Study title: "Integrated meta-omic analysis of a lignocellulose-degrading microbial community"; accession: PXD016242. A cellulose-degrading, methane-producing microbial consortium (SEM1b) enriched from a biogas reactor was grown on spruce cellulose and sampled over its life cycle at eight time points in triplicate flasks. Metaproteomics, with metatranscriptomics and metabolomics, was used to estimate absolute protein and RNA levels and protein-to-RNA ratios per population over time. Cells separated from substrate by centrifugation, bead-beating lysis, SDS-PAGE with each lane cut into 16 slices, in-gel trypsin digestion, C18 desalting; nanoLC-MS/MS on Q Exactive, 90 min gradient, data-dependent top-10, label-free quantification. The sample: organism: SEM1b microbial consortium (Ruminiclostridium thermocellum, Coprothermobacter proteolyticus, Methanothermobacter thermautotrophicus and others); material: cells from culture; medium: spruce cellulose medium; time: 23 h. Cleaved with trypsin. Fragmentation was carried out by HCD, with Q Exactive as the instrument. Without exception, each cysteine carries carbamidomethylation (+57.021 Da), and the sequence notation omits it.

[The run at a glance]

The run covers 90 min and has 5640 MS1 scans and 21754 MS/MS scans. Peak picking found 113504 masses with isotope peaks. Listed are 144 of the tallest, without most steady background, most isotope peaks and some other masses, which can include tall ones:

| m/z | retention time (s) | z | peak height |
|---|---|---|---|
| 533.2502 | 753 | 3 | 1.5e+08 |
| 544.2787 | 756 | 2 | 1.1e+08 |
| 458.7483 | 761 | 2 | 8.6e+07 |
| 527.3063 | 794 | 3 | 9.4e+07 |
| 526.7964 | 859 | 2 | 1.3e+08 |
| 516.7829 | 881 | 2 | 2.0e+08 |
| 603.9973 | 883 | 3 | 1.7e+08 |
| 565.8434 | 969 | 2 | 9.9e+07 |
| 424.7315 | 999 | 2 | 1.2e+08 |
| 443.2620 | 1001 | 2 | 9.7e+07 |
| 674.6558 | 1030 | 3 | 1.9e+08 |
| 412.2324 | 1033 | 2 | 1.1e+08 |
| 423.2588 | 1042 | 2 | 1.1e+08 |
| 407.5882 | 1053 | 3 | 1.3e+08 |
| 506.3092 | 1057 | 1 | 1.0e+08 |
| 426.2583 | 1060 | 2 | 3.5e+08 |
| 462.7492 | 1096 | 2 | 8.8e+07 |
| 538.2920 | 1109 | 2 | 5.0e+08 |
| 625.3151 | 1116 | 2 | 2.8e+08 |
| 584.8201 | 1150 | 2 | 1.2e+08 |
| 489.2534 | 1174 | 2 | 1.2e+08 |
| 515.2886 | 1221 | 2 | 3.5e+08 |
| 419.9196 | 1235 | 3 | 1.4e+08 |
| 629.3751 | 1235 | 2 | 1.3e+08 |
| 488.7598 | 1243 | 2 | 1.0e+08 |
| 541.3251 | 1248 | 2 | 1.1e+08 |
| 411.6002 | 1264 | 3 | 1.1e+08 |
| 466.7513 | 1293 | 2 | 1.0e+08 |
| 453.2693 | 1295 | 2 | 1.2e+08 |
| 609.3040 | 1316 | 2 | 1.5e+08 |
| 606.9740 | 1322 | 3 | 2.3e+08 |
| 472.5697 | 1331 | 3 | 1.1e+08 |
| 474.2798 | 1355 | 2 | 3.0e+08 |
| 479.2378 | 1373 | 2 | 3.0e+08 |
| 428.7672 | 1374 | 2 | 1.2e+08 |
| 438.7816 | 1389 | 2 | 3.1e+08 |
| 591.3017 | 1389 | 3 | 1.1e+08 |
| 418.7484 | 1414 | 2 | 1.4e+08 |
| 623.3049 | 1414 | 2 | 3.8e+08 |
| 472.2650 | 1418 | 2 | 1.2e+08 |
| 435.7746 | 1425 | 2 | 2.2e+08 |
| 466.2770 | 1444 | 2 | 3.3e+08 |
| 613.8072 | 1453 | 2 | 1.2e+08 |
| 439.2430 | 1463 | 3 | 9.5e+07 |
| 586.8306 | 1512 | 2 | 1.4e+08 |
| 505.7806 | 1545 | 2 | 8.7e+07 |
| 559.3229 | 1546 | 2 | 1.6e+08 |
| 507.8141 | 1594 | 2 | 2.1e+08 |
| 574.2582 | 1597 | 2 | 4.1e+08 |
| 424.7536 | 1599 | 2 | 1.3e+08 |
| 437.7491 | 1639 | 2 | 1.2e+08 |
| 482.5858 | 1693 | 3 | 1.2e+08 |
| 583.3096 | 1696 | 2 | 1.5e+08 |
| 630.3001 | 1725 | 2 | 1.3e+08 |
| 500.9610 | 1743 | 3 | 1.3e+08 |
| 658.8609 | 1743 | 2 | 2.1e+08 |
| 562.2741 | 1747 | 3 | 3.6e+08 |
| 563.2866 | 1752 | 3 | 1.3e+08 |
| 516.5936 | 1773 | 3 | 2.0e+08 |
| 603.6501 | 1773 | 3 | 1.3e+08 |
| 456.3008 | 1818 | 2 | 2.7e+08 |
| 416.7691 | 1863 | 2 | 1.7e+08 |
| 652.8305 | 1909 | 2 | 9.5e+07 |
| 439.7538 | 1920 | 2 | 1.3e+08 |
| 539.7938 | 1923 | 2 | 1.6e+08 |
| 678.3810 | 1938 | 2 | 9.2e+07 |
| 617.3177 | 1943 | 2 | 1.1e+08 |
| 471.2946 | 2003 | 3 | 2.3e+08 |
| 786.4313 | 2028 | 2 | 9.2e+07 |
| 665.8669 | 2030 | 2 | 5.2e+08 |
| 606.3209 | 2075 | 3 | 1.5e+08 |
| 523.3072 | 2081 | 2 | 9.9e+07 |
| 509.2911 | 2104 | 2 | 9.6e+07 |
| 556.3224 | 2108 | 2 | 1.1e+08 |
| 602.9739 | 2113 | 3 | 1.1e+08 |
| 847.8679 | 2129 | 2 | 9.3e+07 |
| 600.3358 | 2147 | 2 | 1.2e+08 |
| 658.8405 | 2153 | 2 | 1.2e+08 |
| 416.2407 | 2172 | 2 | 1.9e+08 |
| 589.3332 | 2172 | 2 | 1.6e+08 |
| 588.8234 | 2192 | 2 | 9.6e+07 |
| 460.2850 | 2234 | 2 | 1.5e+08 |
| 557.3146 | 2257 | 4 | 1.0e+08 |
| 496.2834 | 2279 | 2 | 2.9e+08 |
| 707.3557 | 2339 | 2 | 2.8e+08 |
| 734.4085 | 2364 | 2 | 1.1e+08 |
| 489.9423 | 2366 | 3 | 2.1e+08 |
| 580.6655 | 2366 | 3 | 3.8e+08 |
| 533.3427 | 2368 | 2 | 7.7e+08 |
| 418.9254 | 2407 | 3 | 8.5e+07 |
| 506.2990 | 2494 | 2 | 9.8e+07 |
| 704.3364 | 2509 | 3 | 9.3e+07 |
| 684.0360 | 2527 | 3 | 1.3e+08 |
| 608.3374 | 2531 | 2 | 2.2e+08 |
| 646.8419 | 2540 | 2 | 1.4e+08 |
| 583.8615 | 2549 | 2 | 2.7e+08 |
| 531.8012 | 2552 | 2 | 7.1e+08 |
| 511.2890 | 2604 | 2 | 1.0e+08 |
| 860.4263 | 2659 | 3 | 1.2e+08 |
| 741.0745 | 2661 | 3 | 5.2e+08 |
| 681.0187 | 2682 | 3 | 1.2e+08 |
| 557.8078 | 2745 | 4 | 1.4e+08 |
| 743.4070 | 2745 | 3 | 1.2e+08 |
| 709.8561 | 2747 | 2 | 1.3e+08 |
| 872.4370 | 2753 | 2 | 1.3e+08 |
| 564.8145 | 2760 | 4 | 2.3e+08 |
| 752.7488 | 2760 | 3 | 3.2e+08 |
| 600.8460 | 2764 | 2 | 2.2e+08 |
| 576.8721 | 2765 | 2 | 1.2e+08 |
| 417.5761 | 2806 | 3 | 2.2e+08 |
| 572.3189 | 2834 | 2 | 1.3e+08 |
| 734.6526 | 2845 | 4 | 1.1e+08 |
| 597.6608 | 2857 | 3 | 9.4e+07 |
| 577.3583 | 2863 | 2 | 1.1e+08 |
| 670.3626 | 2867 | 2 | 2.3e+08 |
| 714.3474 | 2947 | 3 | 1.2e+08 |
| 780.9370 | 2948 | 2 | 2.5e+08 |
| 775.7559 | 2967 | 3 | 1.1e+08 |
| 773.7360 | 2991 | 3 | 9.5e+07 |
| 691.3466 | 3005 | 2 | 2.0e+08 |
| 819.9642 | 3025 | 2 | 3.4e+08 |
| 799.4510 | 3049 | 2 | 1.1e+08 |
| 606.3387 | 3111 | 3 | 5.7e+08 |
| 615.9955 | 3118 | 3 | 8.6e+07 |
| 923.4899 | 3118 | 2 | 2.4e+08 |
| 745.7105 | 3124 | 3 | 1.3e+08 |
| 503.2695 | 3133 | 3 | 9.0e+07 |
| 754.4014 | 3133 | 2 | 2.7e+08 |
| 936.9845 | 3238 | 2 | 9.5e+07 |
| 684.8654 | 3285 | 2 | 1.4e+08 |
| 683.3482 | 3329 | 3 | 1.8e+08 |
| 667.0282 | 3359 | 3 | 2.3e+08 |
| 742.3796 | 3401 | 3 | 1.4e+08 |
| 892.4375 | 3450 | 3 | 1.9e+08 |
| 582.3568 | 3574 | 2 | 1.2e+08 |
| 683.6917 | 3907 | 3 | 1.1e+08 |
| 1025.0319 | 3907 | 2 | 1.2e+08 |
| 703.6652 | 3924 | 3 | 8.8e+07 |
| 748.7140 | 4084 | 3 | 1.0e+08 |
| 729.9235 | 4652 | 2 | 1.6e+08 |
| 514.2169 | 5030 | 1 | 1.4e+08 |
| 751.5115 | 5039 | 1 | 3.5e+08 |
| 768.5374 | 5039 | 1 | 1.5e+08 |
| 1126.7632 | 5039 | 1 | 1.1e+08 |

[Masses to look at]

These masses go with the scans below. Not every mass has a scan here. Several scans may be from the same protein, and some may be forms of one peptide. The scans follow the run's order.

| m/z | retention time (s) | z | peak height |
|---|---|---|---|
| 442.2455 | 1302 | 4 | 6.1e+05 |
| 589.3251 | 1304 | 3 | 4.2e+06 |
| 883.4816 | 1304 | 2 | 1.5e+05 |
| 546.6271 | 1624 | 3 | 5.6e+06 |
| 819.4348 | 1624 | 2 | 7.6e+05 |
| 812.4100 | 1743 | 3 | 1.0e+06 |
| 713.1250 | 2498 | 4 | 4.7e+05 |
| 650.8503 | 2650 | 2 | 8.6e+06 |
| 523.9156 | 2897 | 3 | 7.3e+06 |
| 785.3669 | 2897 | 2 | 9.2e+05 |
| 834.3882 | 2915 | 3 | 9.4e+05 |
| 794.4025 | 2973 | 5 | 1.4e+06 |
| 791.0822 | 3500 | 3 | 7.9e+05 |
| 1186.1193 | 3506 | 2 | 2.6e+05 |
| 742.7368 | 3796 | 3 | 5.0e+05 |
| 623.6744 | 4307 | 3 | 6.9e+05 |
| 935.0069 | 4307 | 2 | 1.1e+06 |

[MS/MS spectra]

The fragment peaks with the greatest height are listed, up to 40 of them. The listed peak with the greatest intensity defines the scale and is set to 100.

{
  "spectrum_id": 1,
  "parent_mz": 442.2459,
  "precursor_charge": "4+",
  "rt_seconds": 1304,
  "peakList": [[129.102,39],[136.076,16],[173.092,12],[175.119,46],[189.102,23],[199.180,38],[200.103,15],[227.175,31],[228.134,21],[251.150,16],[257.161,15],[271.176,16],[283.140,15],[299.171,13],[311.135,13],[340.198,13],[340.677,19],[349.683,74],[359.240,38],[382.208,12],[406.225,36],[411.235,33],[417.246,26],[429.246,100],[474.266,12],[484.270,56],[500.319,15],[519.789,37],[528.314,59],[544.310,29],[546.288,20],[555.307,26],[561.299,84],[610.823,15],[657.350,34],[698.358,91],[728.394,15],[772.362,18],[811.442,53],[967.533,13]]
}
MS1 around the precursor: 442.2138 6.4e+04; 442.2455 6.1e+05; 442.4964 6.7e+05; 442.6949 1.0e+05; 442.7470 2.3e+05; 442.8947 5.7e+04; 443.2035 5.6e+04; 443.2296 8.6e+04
First choice: KGATAVEAAGVIHSDIAR
Conf.: firm
Not ruled out: nothing close
Source protein: GTP-dependent nucleic acid-binding protein EngD (COPRO5265_1291, B5Y9Z6, Coprothermobacter proteolyticus)
Assignments: 173.092 is internal AT; 175.119 is y1; 200.103 is internal AAG; 228.134 is internal AGV; 251.150 is internal IH; 257.161 is b3; 299.171 is internal AAGV; 340.198 is b4-H2O; 340.677 is y6-H2O++; 349.683 is y6++; 359.240 is y3; 406.225 is y7++; 411.235 is b5-H2O; 429.246 is b5; 474.266 is y4; 484.270 is y9++; 500.319 is a6; 519.789 is y10++; 528.314 is b6; 555.307 is y11++; 561.299 is y5; 610.823 is y12-H2O++; 698.358 is y6; 728.394 is b8; 811.442 is y7; 967.533 is y9

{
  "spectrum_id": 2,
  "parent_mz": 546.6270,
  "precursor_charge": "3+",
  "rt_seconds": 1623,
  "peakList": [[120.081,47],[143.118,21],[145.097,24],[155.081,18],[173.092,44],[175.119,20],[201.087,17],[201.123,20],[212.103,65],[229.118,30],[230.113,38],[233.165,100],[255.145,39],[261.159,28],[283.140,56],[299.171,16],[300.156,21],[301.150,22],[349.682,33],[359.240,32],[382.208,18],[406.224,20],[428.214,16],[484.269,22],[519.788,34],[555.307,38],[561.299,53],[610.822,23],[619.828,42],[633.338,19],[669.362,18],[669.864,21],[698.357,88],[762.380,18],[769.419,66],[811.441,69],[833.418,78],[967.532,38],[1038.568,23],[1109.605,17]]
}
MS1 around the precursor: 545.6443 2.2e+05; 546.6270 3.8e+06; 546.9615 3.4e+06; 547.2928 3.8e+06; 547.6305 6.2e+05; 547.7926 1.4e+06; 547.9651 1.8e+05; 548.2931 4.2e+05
Against scan 1, this peptide measures about 128.10 Da lighter. The peaks in common include scan 1's y6, y6++, y7, y7++, y9, y9++, y10++ and y11++. Shifted by that mass: scan 1's b5 to 301.150 (b4 here).
First choice: GATAVEAAGVIHSDIAR
Conf.: firm
Not ruled out: nothing close
Source protein: GTP-dependent nucleic acid-binding protein EngD (COPRO5265_1291, B5Y9Z6, Coprothermobacter proteolyticus)
Assignments: 145.097 is internal AT-CO; 155.081 is internal AT-H2O; 173.092 is internal AT; 175.119 is y1; 201.087 is internal EA; 201.123 is internal VE-CO; 212.103 is b3-H2O; 229.118 is internal VE; 230.113 is b3; 283.140 is b4-H2O; 299.171 is internal AAGV; 300.156 is internal AVE; 301.150 is b4; 349.682 is y6++; 359.240 is y3; 382.208 is b5-H2O; 406.224 is y7++; 484.269 is y9++; 519.788 is y10++; 555.307 is y11++; 561.299 is y5; 610.822 is y12-H2O++; 619.828 is y12++; 669.362 is y13++; 669.864 is y13++ iso1; 698.357 is y6; 811.441 is y7; 967.532 is y9; 1038.568 is y10; 1109.605 is y11

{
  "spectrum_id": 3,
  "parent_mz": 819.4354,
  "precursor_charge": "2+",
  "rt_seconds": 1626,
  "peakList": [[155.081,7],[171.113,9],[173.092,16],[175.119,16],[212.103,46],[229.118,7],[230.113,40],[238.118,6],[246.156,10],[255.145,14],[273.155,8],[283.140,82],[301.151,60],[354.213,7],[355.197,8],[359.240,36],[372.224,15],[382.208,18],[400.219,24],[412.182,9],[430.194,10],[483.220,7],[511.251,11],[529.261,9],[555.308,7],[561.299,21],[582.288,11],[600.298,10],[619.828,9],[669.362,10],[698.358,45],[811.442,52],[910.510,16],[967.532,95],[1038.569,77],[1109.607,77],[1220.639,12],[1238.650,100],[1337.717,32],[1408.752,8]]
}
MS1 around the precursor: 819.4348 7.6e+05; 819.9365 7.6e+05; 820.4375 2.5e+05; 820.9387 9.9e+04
Same neutral mass as scan 2, in a different charge state and at about the same time. Recurring here: scan 2's y6, y7, y9, y10, y11, y11++, y12++ and y13++.
First choice: GATAVEAAGVIHSDIAR
Conf.: firm
Not ruled out: nothing close
Source protein: GTP-dependent nucleic acid-binding protein EngD (COPRO5265_1291, B5Y9Z6, Coprothermobacter proteolyticus)
Assignments: 155.081 is internal AT-H2O; 171.113 is internal AV; 173.092 is internal AT; 175.119 is y1; 212.103 is b3-H2O; 229.118 is internal VE; 230.113 is b3; 246.156 is y2; 273.155 is a4; 283.140 is b4-H2O; 301.151 is b4; 359.240 is y3; 372.224 is a5; 382.208 is b5-H2O; 400.219 is b5; 511.251 is b6-H2O; 529.261 is b6; 555.308 is y11++; 561.299 is y5; 582.288 is b7-H2O; 600.298 is b7; 619.828 is y12++; 669.362 is y13++; 698.358 is y6; 811.442 is y7; 910.510 is y8; 967.532 is y9; 1038.569 is y10; 1109.607 is y11; 1220.639 is y12-H2O; 1238.650 is y12; 1337.717 is y13; 1408.752 is y14

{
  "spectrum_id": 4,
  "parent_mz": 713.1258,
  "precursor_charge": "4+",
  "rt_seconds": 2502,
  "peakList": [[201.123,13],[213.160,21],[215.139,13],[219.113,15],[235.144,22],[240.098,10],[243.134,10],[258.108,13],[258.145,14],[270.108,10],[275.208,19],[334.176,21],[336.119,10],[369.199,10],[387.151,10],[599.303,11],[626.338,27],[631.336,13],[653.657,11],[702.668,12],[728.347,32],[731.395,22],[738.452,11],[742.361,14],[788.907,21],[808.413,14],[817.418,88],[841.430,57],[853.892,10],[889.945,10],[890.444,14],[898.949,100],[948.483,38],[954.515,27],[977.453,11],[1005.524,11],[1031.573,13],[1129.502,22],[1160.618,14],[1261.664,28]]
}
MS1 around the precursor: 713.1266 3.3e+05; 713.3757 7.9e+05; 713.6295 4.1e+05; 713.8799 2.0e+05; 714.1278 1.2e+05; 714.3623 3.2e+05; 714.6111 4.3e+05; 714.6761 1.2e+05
First choice: VLEQEQ[+0.9840]LLVYGDSLTEEEKEQLKK
Conf.: good
Not ruled out: VLEQ[+0.9840]EQLLVYGDSLTEEEKEQLKK (speculative)
The peaks do not settle the modification site.
Source protein: GTP-dependent nucleic acid-binding protein EngD (COPRO5265_1291, B5Y9Z6, Coprothermobacter proteolyticus)
Assignments (first sequence): 201.123 is internal SL; 213.160 is b2; 215.139 is internal LT; 240.098 is internal EQ-H2O; 243.134 is internal LE; 258.108 is internal EQ; 258.145 is internal EK; 275.208 is y2; 336.119 is internal YGD; 387.151 is internal EQE; 599.303 is b5; 631.336 is y10++; 728.347 is b6; 731.395 is y12++; 788.907 is y13++; 808.413 is y14-H2O++; 817.418 is y14++; 841.430 is b7; 889.945 is y15-H2O++; 890.444 is y15-NH3++; 898.949 is y15++; 948.483 is y16++; 954.515 is b8; 1031.573 is y8; 1160.618 is y9; 1261.664 is y10

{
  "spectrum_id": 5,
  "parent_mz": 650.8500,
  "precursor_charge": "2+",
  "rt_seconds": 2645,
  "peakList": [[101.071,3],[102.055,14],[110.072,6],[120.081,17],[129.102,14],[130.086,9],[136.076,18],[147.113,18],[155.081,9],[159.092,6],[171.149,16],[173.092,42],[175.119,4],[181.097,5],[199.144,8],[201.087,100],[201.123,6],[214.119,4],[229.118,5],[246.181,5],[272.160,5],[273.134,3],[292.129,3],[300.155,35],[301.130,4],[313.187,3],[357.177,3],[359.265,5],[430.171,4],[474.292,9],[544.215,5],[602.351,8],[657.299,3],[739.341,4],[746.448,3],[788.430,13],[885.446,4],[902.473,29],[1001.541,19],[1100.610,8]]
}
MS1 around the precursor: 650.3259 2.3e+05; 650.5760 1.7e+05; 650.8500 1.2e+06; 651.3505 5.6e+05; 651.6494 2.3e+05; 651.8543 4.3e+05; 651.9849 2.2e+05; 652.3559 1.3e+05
First choice: AEVVNWQDLVK
Conf.: firm
Not ruled out: nothing close
Source protein: GTP-dependent nucleic acid-binding protein EngD (COPRO5265_1291, B5Y9Z6, Coprothermobacter proteolyticus)
Assignments: 101.071 is imm Q; 102.055 is imm E; 129.102 is y1-H2O; 130.086 is y1-NH3; 147.113 is y1; 159.092 is imm W; 171.149 is internal VV-CO; 173.092 is a2; 199.144 is internal VV; 201.087 is b2; 201.123 is internal EV-CO; 214.119 is internal VN; 229.118 is internal EV; 246.181 is y2; 272.160 is a3; 273.134 is internal NW-CO; 300.155 is b3; 301.130 is internal NW; 313.187 is internal VVN; 357.177 is internal QDL; 359.265 is y3; 430.171 is internal WQD; 474.292 is y4; 544.215 is internal NWQD; 602.351 is y5; 788.430 is y6; 885.446 is y7-NH3; 902.473 is y7; 1001.541 is y8; 1100.610 is y9

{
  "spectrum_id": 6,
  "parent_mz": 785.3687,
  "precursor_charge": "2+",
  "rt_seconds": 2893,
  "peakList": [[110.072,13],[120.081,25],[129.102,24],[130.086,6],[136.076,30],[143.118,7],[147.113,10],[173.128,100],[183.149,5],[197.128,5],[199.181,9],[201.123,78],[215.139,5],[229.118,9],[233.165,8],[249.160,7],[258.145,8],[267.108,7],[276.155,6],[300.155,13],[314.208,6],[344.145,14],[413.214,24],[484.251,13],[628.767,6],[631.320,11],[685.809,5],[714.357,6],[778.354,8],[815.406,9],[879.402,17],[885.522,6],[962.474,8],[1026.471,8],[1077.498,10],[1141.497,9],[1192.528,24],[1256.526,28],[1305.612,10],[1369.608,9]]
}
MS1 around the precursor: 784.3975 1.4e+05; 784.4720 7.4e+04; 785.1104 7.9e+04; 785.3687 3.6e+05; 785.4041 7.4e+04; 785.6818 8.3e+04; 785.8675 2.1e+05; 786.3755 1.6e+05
First choice: SLIDDFTM[+15.9949]FAHEK
Conf.: firm
Not ruled out: nothing close
Source protein: GTP-dependent nucleic acid-binding protein EngD (COPRO5265_1291, B5Y9Z6, Coprothermobacter proteolyticus)
Assignments: 110.072 is imm H; 120.081 is imm F; 129.102 is y1-H2O; 130.086 is y1-NH3; 147.113 is y1; 173.128 is a2; 201.123 is b2; 229.118 is internal ID; 258.145 is y2-H2O; 267.108 is internal HE; 276.155 is y2; 314.208 is b3; 344.145 is internal IDD; 413.214 is y3; 484.251 is y4; 628.767 is y10++; 631.320 is y5; 714.357 is y6-CH4SO; 778.354 is y6; 815.406 is y7-CH4SO; 879.402 is y7; 962.474 is y8-CH4SO; 1026.471 is y8; 1077.498 is y9-CH4SO; 1141.497 is y9; 1192.528 is y10-CH4SO; 1256.526 is y10; 1305.612 is y11-CH4SO; 1369.608 is y11

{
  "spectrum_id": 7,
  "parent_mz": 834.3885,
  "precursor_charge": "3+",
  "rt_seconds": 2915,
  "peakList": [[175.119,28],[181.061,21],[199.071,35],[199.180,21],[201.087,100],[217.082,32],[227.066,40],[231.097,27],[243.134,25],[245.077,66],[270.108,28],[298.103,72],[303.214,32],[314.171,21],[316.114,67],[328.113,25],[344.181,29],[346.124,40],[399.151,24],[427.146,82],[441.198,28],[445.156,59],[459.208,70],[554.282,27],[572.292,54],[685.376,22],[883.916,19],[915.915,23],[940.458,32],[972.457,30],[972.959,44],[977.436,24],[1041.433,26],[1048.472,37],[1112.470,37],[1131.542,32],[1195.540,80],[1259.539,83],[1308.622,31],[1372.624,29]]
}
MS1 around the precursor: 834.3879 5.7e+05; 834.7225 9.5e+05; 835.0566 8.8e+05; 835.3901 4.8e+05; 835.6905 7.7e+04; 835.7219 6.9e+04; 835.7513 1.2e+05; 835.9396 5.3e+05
First choice: EDAEILDTELIFADM[+15.9949]EM[+15.9949]AEKR
Conf.: firm
Not ruled out: nothing close
Source protein: GTP-dependent nucleic acid-binding protein EngD (COPRO5265_1291, B5Y9Z6, Coprothermobacter proteolyticus)
Assignments: 175.119 is y1; 201.087 is internal AE; 217.082 is a2; 227.066 is b2-H2O; 231.097 is internal TE; 243.134 is internal EI; 245.077 is b2; 298.103 is b3-H2O; 303.214 is y2; 314.171 is internal AEI; 316.114 is b3; 328.113 is internal DTE-H2O; 344.181 is internal TEL; 346.124 is internal DTE; 427.146 is b4-H2O; 445.156 is b4; 459.208 is internal LDTE; 883.916 is y15-CH4SO++; 915.915 is y15++; 940.458 is y16-CH4SO++; 972.457 is y16++; 972.959 is y16++ iso1; 977.436 is y8-CH4SO; 1041.433 is y8; 1048.472 is y9-CH4SO; 1112.470 is y9; 1195.540 is y10-CH4SO; 1259.539 is y10; 1308.622 is y11-CH4SO; 1372.624 is y11

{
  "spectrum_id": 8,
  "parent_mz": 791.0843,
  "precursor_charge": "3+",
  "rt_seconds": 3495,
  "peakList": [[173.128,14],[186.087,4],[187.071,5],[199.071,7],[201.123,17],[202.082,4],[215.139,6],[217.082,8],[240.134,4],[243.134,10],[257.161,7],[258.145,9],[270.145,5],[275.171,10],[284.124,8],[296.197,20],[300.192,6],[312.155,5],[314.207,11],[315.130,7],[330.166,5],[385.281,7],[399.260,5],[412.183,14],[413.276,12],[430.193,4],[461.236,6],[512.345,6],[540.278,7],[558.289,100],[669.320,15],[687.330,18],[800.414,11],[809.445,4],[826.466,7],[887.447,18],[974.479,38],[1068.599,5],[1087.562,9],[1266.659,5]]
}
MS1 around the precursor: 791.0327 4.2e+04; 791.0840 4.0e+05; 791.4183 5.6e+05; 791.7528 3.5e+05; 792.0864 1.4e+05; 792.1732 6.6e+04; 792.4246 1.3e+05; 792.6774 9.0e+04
First choice: LSLVVNAELESEISSLEPGEQK
Conf.: firm
Not ruled out: nothing close
Source protein: GTP-dependent nucleic acid-binding protein EngD (COPRO5265_1291, B5Y9Z6, Coprothermobacter proteolyticus)
Assignments: 173.128 is a2; 186.087 is internal NA; 187.071 is internal GE; 199.071 is internal ES-H2O; 201.123 is b2; 215.139 is internal EL-CO; 217.082 is internal ES; 243.134 is internal EL; 257.161 is y2-H2O; 258.145 is y2-NH3; 275.171 is y2; 284.124 is internal EPG; 296.197 is b3-H2O; 300.192 is internal SLV; 312.155 is internal LES-H2O; 314.207 is b3; 315.130 is internal NAE; 330.166 is internal LES; 385.281 is a4; 399.260 is internal SLVV; 412.183 is internal PGEQ; 413.276 is b4; 461.236 is y4; 512.345 is b5; 540.278 is y5-H2O; 558.289 is y5; 669.320 is y6-H2O; 687.330 is y6; 800.414 is y7; 809.445 is b8-NH3; 826.466 is b8; 887.447 is y8; 974.479 is y9; 1068.599 is b10; 1087.562 is y10; 1266.659 is b12-H2O

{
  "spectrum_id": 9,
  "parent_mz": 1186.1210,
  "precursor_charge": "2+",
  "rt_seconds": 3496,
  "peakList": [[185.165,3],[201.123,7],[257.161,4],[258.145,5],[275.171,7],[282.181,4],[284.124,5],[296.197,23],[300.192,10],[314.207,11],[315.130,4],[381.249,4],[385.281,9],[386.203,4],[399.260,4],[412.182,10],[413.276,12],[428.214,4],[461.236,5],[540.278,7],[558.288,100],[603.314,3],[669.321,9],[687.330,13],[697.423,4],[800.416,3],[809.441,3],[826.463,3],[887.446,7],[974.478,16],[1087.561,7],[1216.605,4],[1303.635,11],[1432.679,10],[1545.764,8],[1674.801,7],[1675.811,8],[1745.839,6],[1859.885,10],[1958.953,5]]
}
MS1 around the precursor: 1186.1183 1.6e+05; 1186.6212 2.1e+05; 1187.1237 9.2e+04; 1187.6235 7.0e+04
The same neutral mass as scan 8, in a different charge state and at about the same time. Shared peaks include scan 8's y2, y4, y5, y6, y7, y8, y9 and y10.
First choice: LSLVVNAELESEISSLEPGEQK
Conf.: firm
Not ruled out: nothing close
Source protein: GTP-dependent nucleic acid-binding protein EngD (COPRO5265_1291, B5Y9Z6, Coprothermobacter proteolyticus)
Assignments: 201.123 is b2; 257.161 is y2-H2O; 258.145 is y2-NH3; 275.171 is y2; 282.181 is internal SLV-H2O; 284.124 is internal EPG; 296.197 is b3-H2O; 300.192 is internal SLV; 314.207 is b3; 315.130 is internal NAE; 385.281 is a4; 386.203 is y3-H2O; 399.260 is internal SLVV; 412.182 is internal PGEQ; 413.276 is b4; 428.214 is internal NAEL; 461.236 is y4; 540.278 is y5-H2O; 558.288 is y5; 669.321 is y6-H2O; 687.330 is y6; 697.423 is b7; 800.416 is y7; 809.441 is b8-NH3; 826.463 is b8; 887.446 is y8; 974.478 is y9; 1087.561 is y10; 1216.605 is y11; 1303.635 is y12; 1432.679 is y13; 1545.764 is y14; 1674.801 is y15; 1675.811 is y15 iso1; 1745.839 is y16; 1859.885 is y17; 1958.953 is y18

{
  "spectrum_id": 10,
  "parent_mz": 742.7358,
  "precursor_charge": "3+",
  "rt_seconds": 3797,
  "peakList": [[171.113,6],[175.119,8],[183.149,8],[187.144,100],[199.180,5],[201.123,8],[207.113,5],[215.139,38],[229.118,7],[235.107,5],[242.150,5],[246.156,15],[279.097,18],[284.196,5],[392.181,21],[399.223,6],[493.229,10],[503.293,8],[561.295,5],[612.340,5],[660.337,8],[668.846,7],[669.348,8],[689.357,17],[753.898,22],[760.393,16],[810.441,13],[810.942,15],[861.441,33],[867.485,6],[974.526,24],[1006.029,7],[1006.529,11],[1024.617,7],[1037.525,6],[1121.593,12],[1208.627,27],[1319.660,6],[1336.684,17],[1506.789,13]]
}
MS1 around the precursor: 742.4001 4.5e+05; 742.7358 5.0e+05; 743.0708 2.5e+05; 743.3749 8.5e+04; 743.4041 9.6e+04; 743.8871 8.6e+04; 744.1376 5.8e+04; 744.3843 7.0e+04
First choice: TLYDLLGLQSFLTAGEKEAR selected as M+1
Conf.: firm
Not ruled out: nothing close
Source protein: GTP-dependent nucleic acid-binding protein EngD (COPRO5265_1291, B5Y9Z6, Coprothermobacter proteolyticus)
Assignments: 171.113 is internal LG; 175.119 is y1; 187.144 is a2; 201.123 is internal DL-CO; 207.113 is internal SF-CO; 215.139 is b2; 229.118 is internal DL; 235.107 is internal SF; 242.150 is internal LQ; 246.156 is y2; 279.097 is internal YD; 284.196 is internal LLG; 392.181 is internal LYD; 399.223 is internal DLLG; 493.229 is b4; 503.293 is y4; 561.295 is y10++; 660.337 is y12-NH3++; 668.846 is y12++; 669.348 is y12++ iso1; 689.357 is y6; 753.898 is y14++; 760.393 is y7; 810.441 is y15++; 810.942 is y15++ iso1; 861.441 is y8; 974.526 is y9; 1006.029 is y18++; 1006.529 is y18++ iso1; 1121.593 is y10; 1208.627 is y11; 1319.660 is y12-NH3; 1336.684 is y12; 1506.789 is y14

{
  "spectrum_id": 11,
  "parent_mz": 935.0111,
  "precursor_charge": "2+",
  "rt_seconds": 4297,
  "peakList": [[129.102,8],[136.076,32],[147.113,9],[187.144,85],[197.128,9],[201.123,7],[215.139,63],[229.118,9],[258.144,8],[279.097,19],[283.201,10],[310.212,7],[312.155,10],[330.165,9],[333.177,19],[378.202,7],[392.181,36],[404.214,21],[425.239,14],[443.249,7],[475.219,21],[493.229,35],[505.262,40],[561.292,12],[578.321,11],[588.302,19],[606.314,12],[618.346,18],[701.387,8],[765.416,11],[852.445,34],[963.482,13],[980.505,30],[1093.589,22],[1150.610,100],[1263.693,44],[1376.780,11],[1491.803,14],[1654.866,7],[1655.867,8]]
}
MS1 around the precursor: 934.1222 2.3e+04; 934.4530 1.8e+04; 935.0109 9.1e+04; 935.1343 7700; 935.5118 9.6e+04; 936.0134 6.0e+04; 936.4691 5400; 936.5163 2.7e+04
First choice: TLYDLLGLQSFLTAGEK
Conf.: firm
Not ruled out: nothing close
Source protein: GTP-dependent nucleic acid-binding protein EngD (COPRO5265_1291, B5Y9Z6, Coprothermobacter proteolyticus)
Assignments: 129.102 is y1-H2O; 136.076 is imm Y; 147.113 is y1; 187.144 is a2; 197.128 is b2-H2O; 201.123 is internal DL-CO; 215.139 is b2; 229.118 is internal DL; 258.144 is y2-H2O; 279.097 is internal YD; 333.177 is y3; 378.202 is b3; 392.181 is internal LYD; 404.214 is y4; 475.219 is b4-H2O; 493.229 is b4; 505.262 is y5; 578.321 is a5; 588.302 is b5-H2O; 606.314 is b5; 618.346 is y6; 701.387 is b6-H2O; 765.416 is y7; 852.445 is y8; 963.482 is y9-NH3; 980.505 is y9; 1093.589 is y10; 1150.610 is y11; 1263.693 is y12; 1376.780 is y13; 1491.803 is y14; 1654.866 is y15; 1655.867 is y15 iso1

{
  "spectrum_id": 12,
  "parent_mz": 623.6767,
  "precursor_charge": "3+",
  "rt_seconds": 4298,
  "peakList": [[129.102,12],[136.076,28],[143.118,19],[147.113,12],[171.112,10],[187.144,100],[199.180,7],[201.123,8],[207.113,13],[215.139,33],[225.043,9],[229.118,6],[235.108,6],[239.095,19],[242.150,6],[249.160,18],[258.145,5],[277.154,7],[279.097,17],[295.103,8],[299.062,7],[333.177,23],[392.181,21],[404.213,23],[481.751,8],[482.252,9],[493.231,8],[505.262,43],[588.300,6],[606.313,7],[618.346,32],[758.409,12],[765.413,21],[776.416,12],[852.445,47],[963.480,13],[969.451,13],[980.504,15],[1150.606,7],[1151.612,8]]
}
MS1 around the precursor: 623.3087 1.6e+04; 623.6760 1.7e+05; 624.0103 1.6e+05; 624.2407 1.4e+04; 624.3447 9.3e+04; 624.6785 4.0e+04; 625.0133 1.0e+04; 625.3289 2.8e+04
The same neutral mass as scan 11, at another charge and at about the same time. Shared peaks include scan 11's y3, y4, y5, y6, y7, y8, y9 and y11.
First choice: TLYDLLGLQSFLTAGEK
Conf.: good
Not ruled out: nothing close
Source protein: GTP-dependent nucleic acid-binding protein EngD (COPRO5265_1291, B5Y9Z6, Coprothermobacter proteolyticus)
Assignments: 129.102 is y1-H2O; 136.076 is imm Y; 143.118 is internal LG-CO; 147.113 is y1; 171.112 is internal LG; 187.144 is a2; 201.123 is internal DL-CO; 207.113 is internal SF-CO; 215.139 is b2; 229.118 is internal DL; 235.108 is internal SF; 242.150 is internal LQ; 249.160 is internal LY-CO; 258.145 is y2-H2O; 277.154 is internal LY; 279.097 is internal YD; 333.177 is y3; 392.181 is internal LYD; 404.213 is y4; 481.751 is y9-H2O++; 482.252 is y9-H2O++ iso1; 493.231 is b4; 505.262 is y5; 588.300 is b5-H2O; 606.313 is b5; 618.346 is y6; 758.409 is b7-H2O; 765.413 is y7; 776.416 is b7; 852.445 is y8; 963.480 is y9-NH3; 980.504 is y9; 1150.606 is y11; 1151.612 is y11 iso1

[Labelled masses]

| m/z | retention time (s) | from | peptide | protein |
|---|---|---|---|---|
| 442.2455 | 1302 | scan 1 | KGATAVEAAGVIHSDIAR | GTP-dependent nucleic acid-binding protein EngD (B5Y9Z6) |
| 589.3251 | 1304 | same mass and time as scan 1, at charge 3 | KGATAVEAAGVIHSDIAR | GTP-dependent nucleic acid-binding protein EngD (B5Y9Z6) |
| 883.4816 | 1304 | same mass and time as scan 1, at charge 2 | KGATAVEAAGVIHSDIAR | GTP-dependent nucleic acid-binding protein EngD (B5Y9Z6) |
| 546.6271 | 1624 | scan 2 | GATAVEAAGVIHSDIAR | GTP-dependent nucleic acid-binding protein EngD (B5Y9Z6) |
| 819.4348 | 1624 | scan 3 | GATAVEAAGVIHSDIAR | GTP-dependent nucleic acid-binding protein EngD (B5Y9Z6) |
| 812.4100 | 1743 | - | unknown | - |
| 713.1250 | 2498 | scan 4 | VLEQEQ[+0.9840]LLVYGDSLTEEEKEQLKK (site uncertain) | GTP-dependent nucleic acid-binding protein EngD (B5Y9Z6) |
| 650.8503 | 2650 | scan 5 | AEVVNWQDLVK | GTP-dependent nucleic acid-binding protein EngD (B5Y9Z6) |
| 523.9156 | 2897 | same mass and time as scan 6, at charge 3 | SLIDDFTM[+15.9949]FAHEK | GTP-dependent nucleic acid-binding protein EngD (B5Y9Z6) |
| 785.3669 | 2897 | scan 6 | SLIDDFTM[+15.9949]FAHEK | GTP-dependent nucleic acid-binding protein EngD (B5Y9Z6) |
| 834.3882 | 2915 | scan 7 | EDAEILDTELIFADM[+15.9949]EM[+15.9949]AEKR | GTP-dependent nucleic acid-binding protein EngD (B5Y9Z6) |
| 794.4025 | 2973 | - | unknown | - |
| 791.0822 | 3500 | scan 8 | LSLVVNAELESEISSLEPGEQK | GTP-dependent nucleic acid-binding protein EngD (B5Y9Z6) |
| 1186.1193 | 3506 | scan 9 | LSLVVNAELESEISSLEPGEQK | GTP-dependent nucleic acid-binding protein EngD (B5Y9Z6) |
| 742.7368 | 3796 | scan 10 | TLYDLLGLQSFLTAGEKEAR selected as M+1 | GTP-dependent nucleic acid-binding protein EngD (B5Y9Z6) |
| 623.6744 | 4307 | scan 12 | TLYDLLGLQSFLTAGEK | GTP-dependent nucleic acid-binding protein EngD (B5Y9Z6) |
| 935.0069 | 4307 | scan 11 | TLYDLLGLQSFLTAGEK | GTP-dependent nucleic acid-binding protein EngD (B5Y9Z6) |

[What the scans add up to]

- Scans 1, 2, 3, 4, 5, 6, 7, 8, 9, 10, 11 and 12: 9 peptides of GTP-dependent nucleic acid-binding protein EngD (COPRO5265_1291, B5Y9Z6, Coprothermobacter proteolyticus). These scans cover residues 113-133, 153-176, 198-210, 213-234, 253-272, 278-295 and 300-310 of its 344 residues.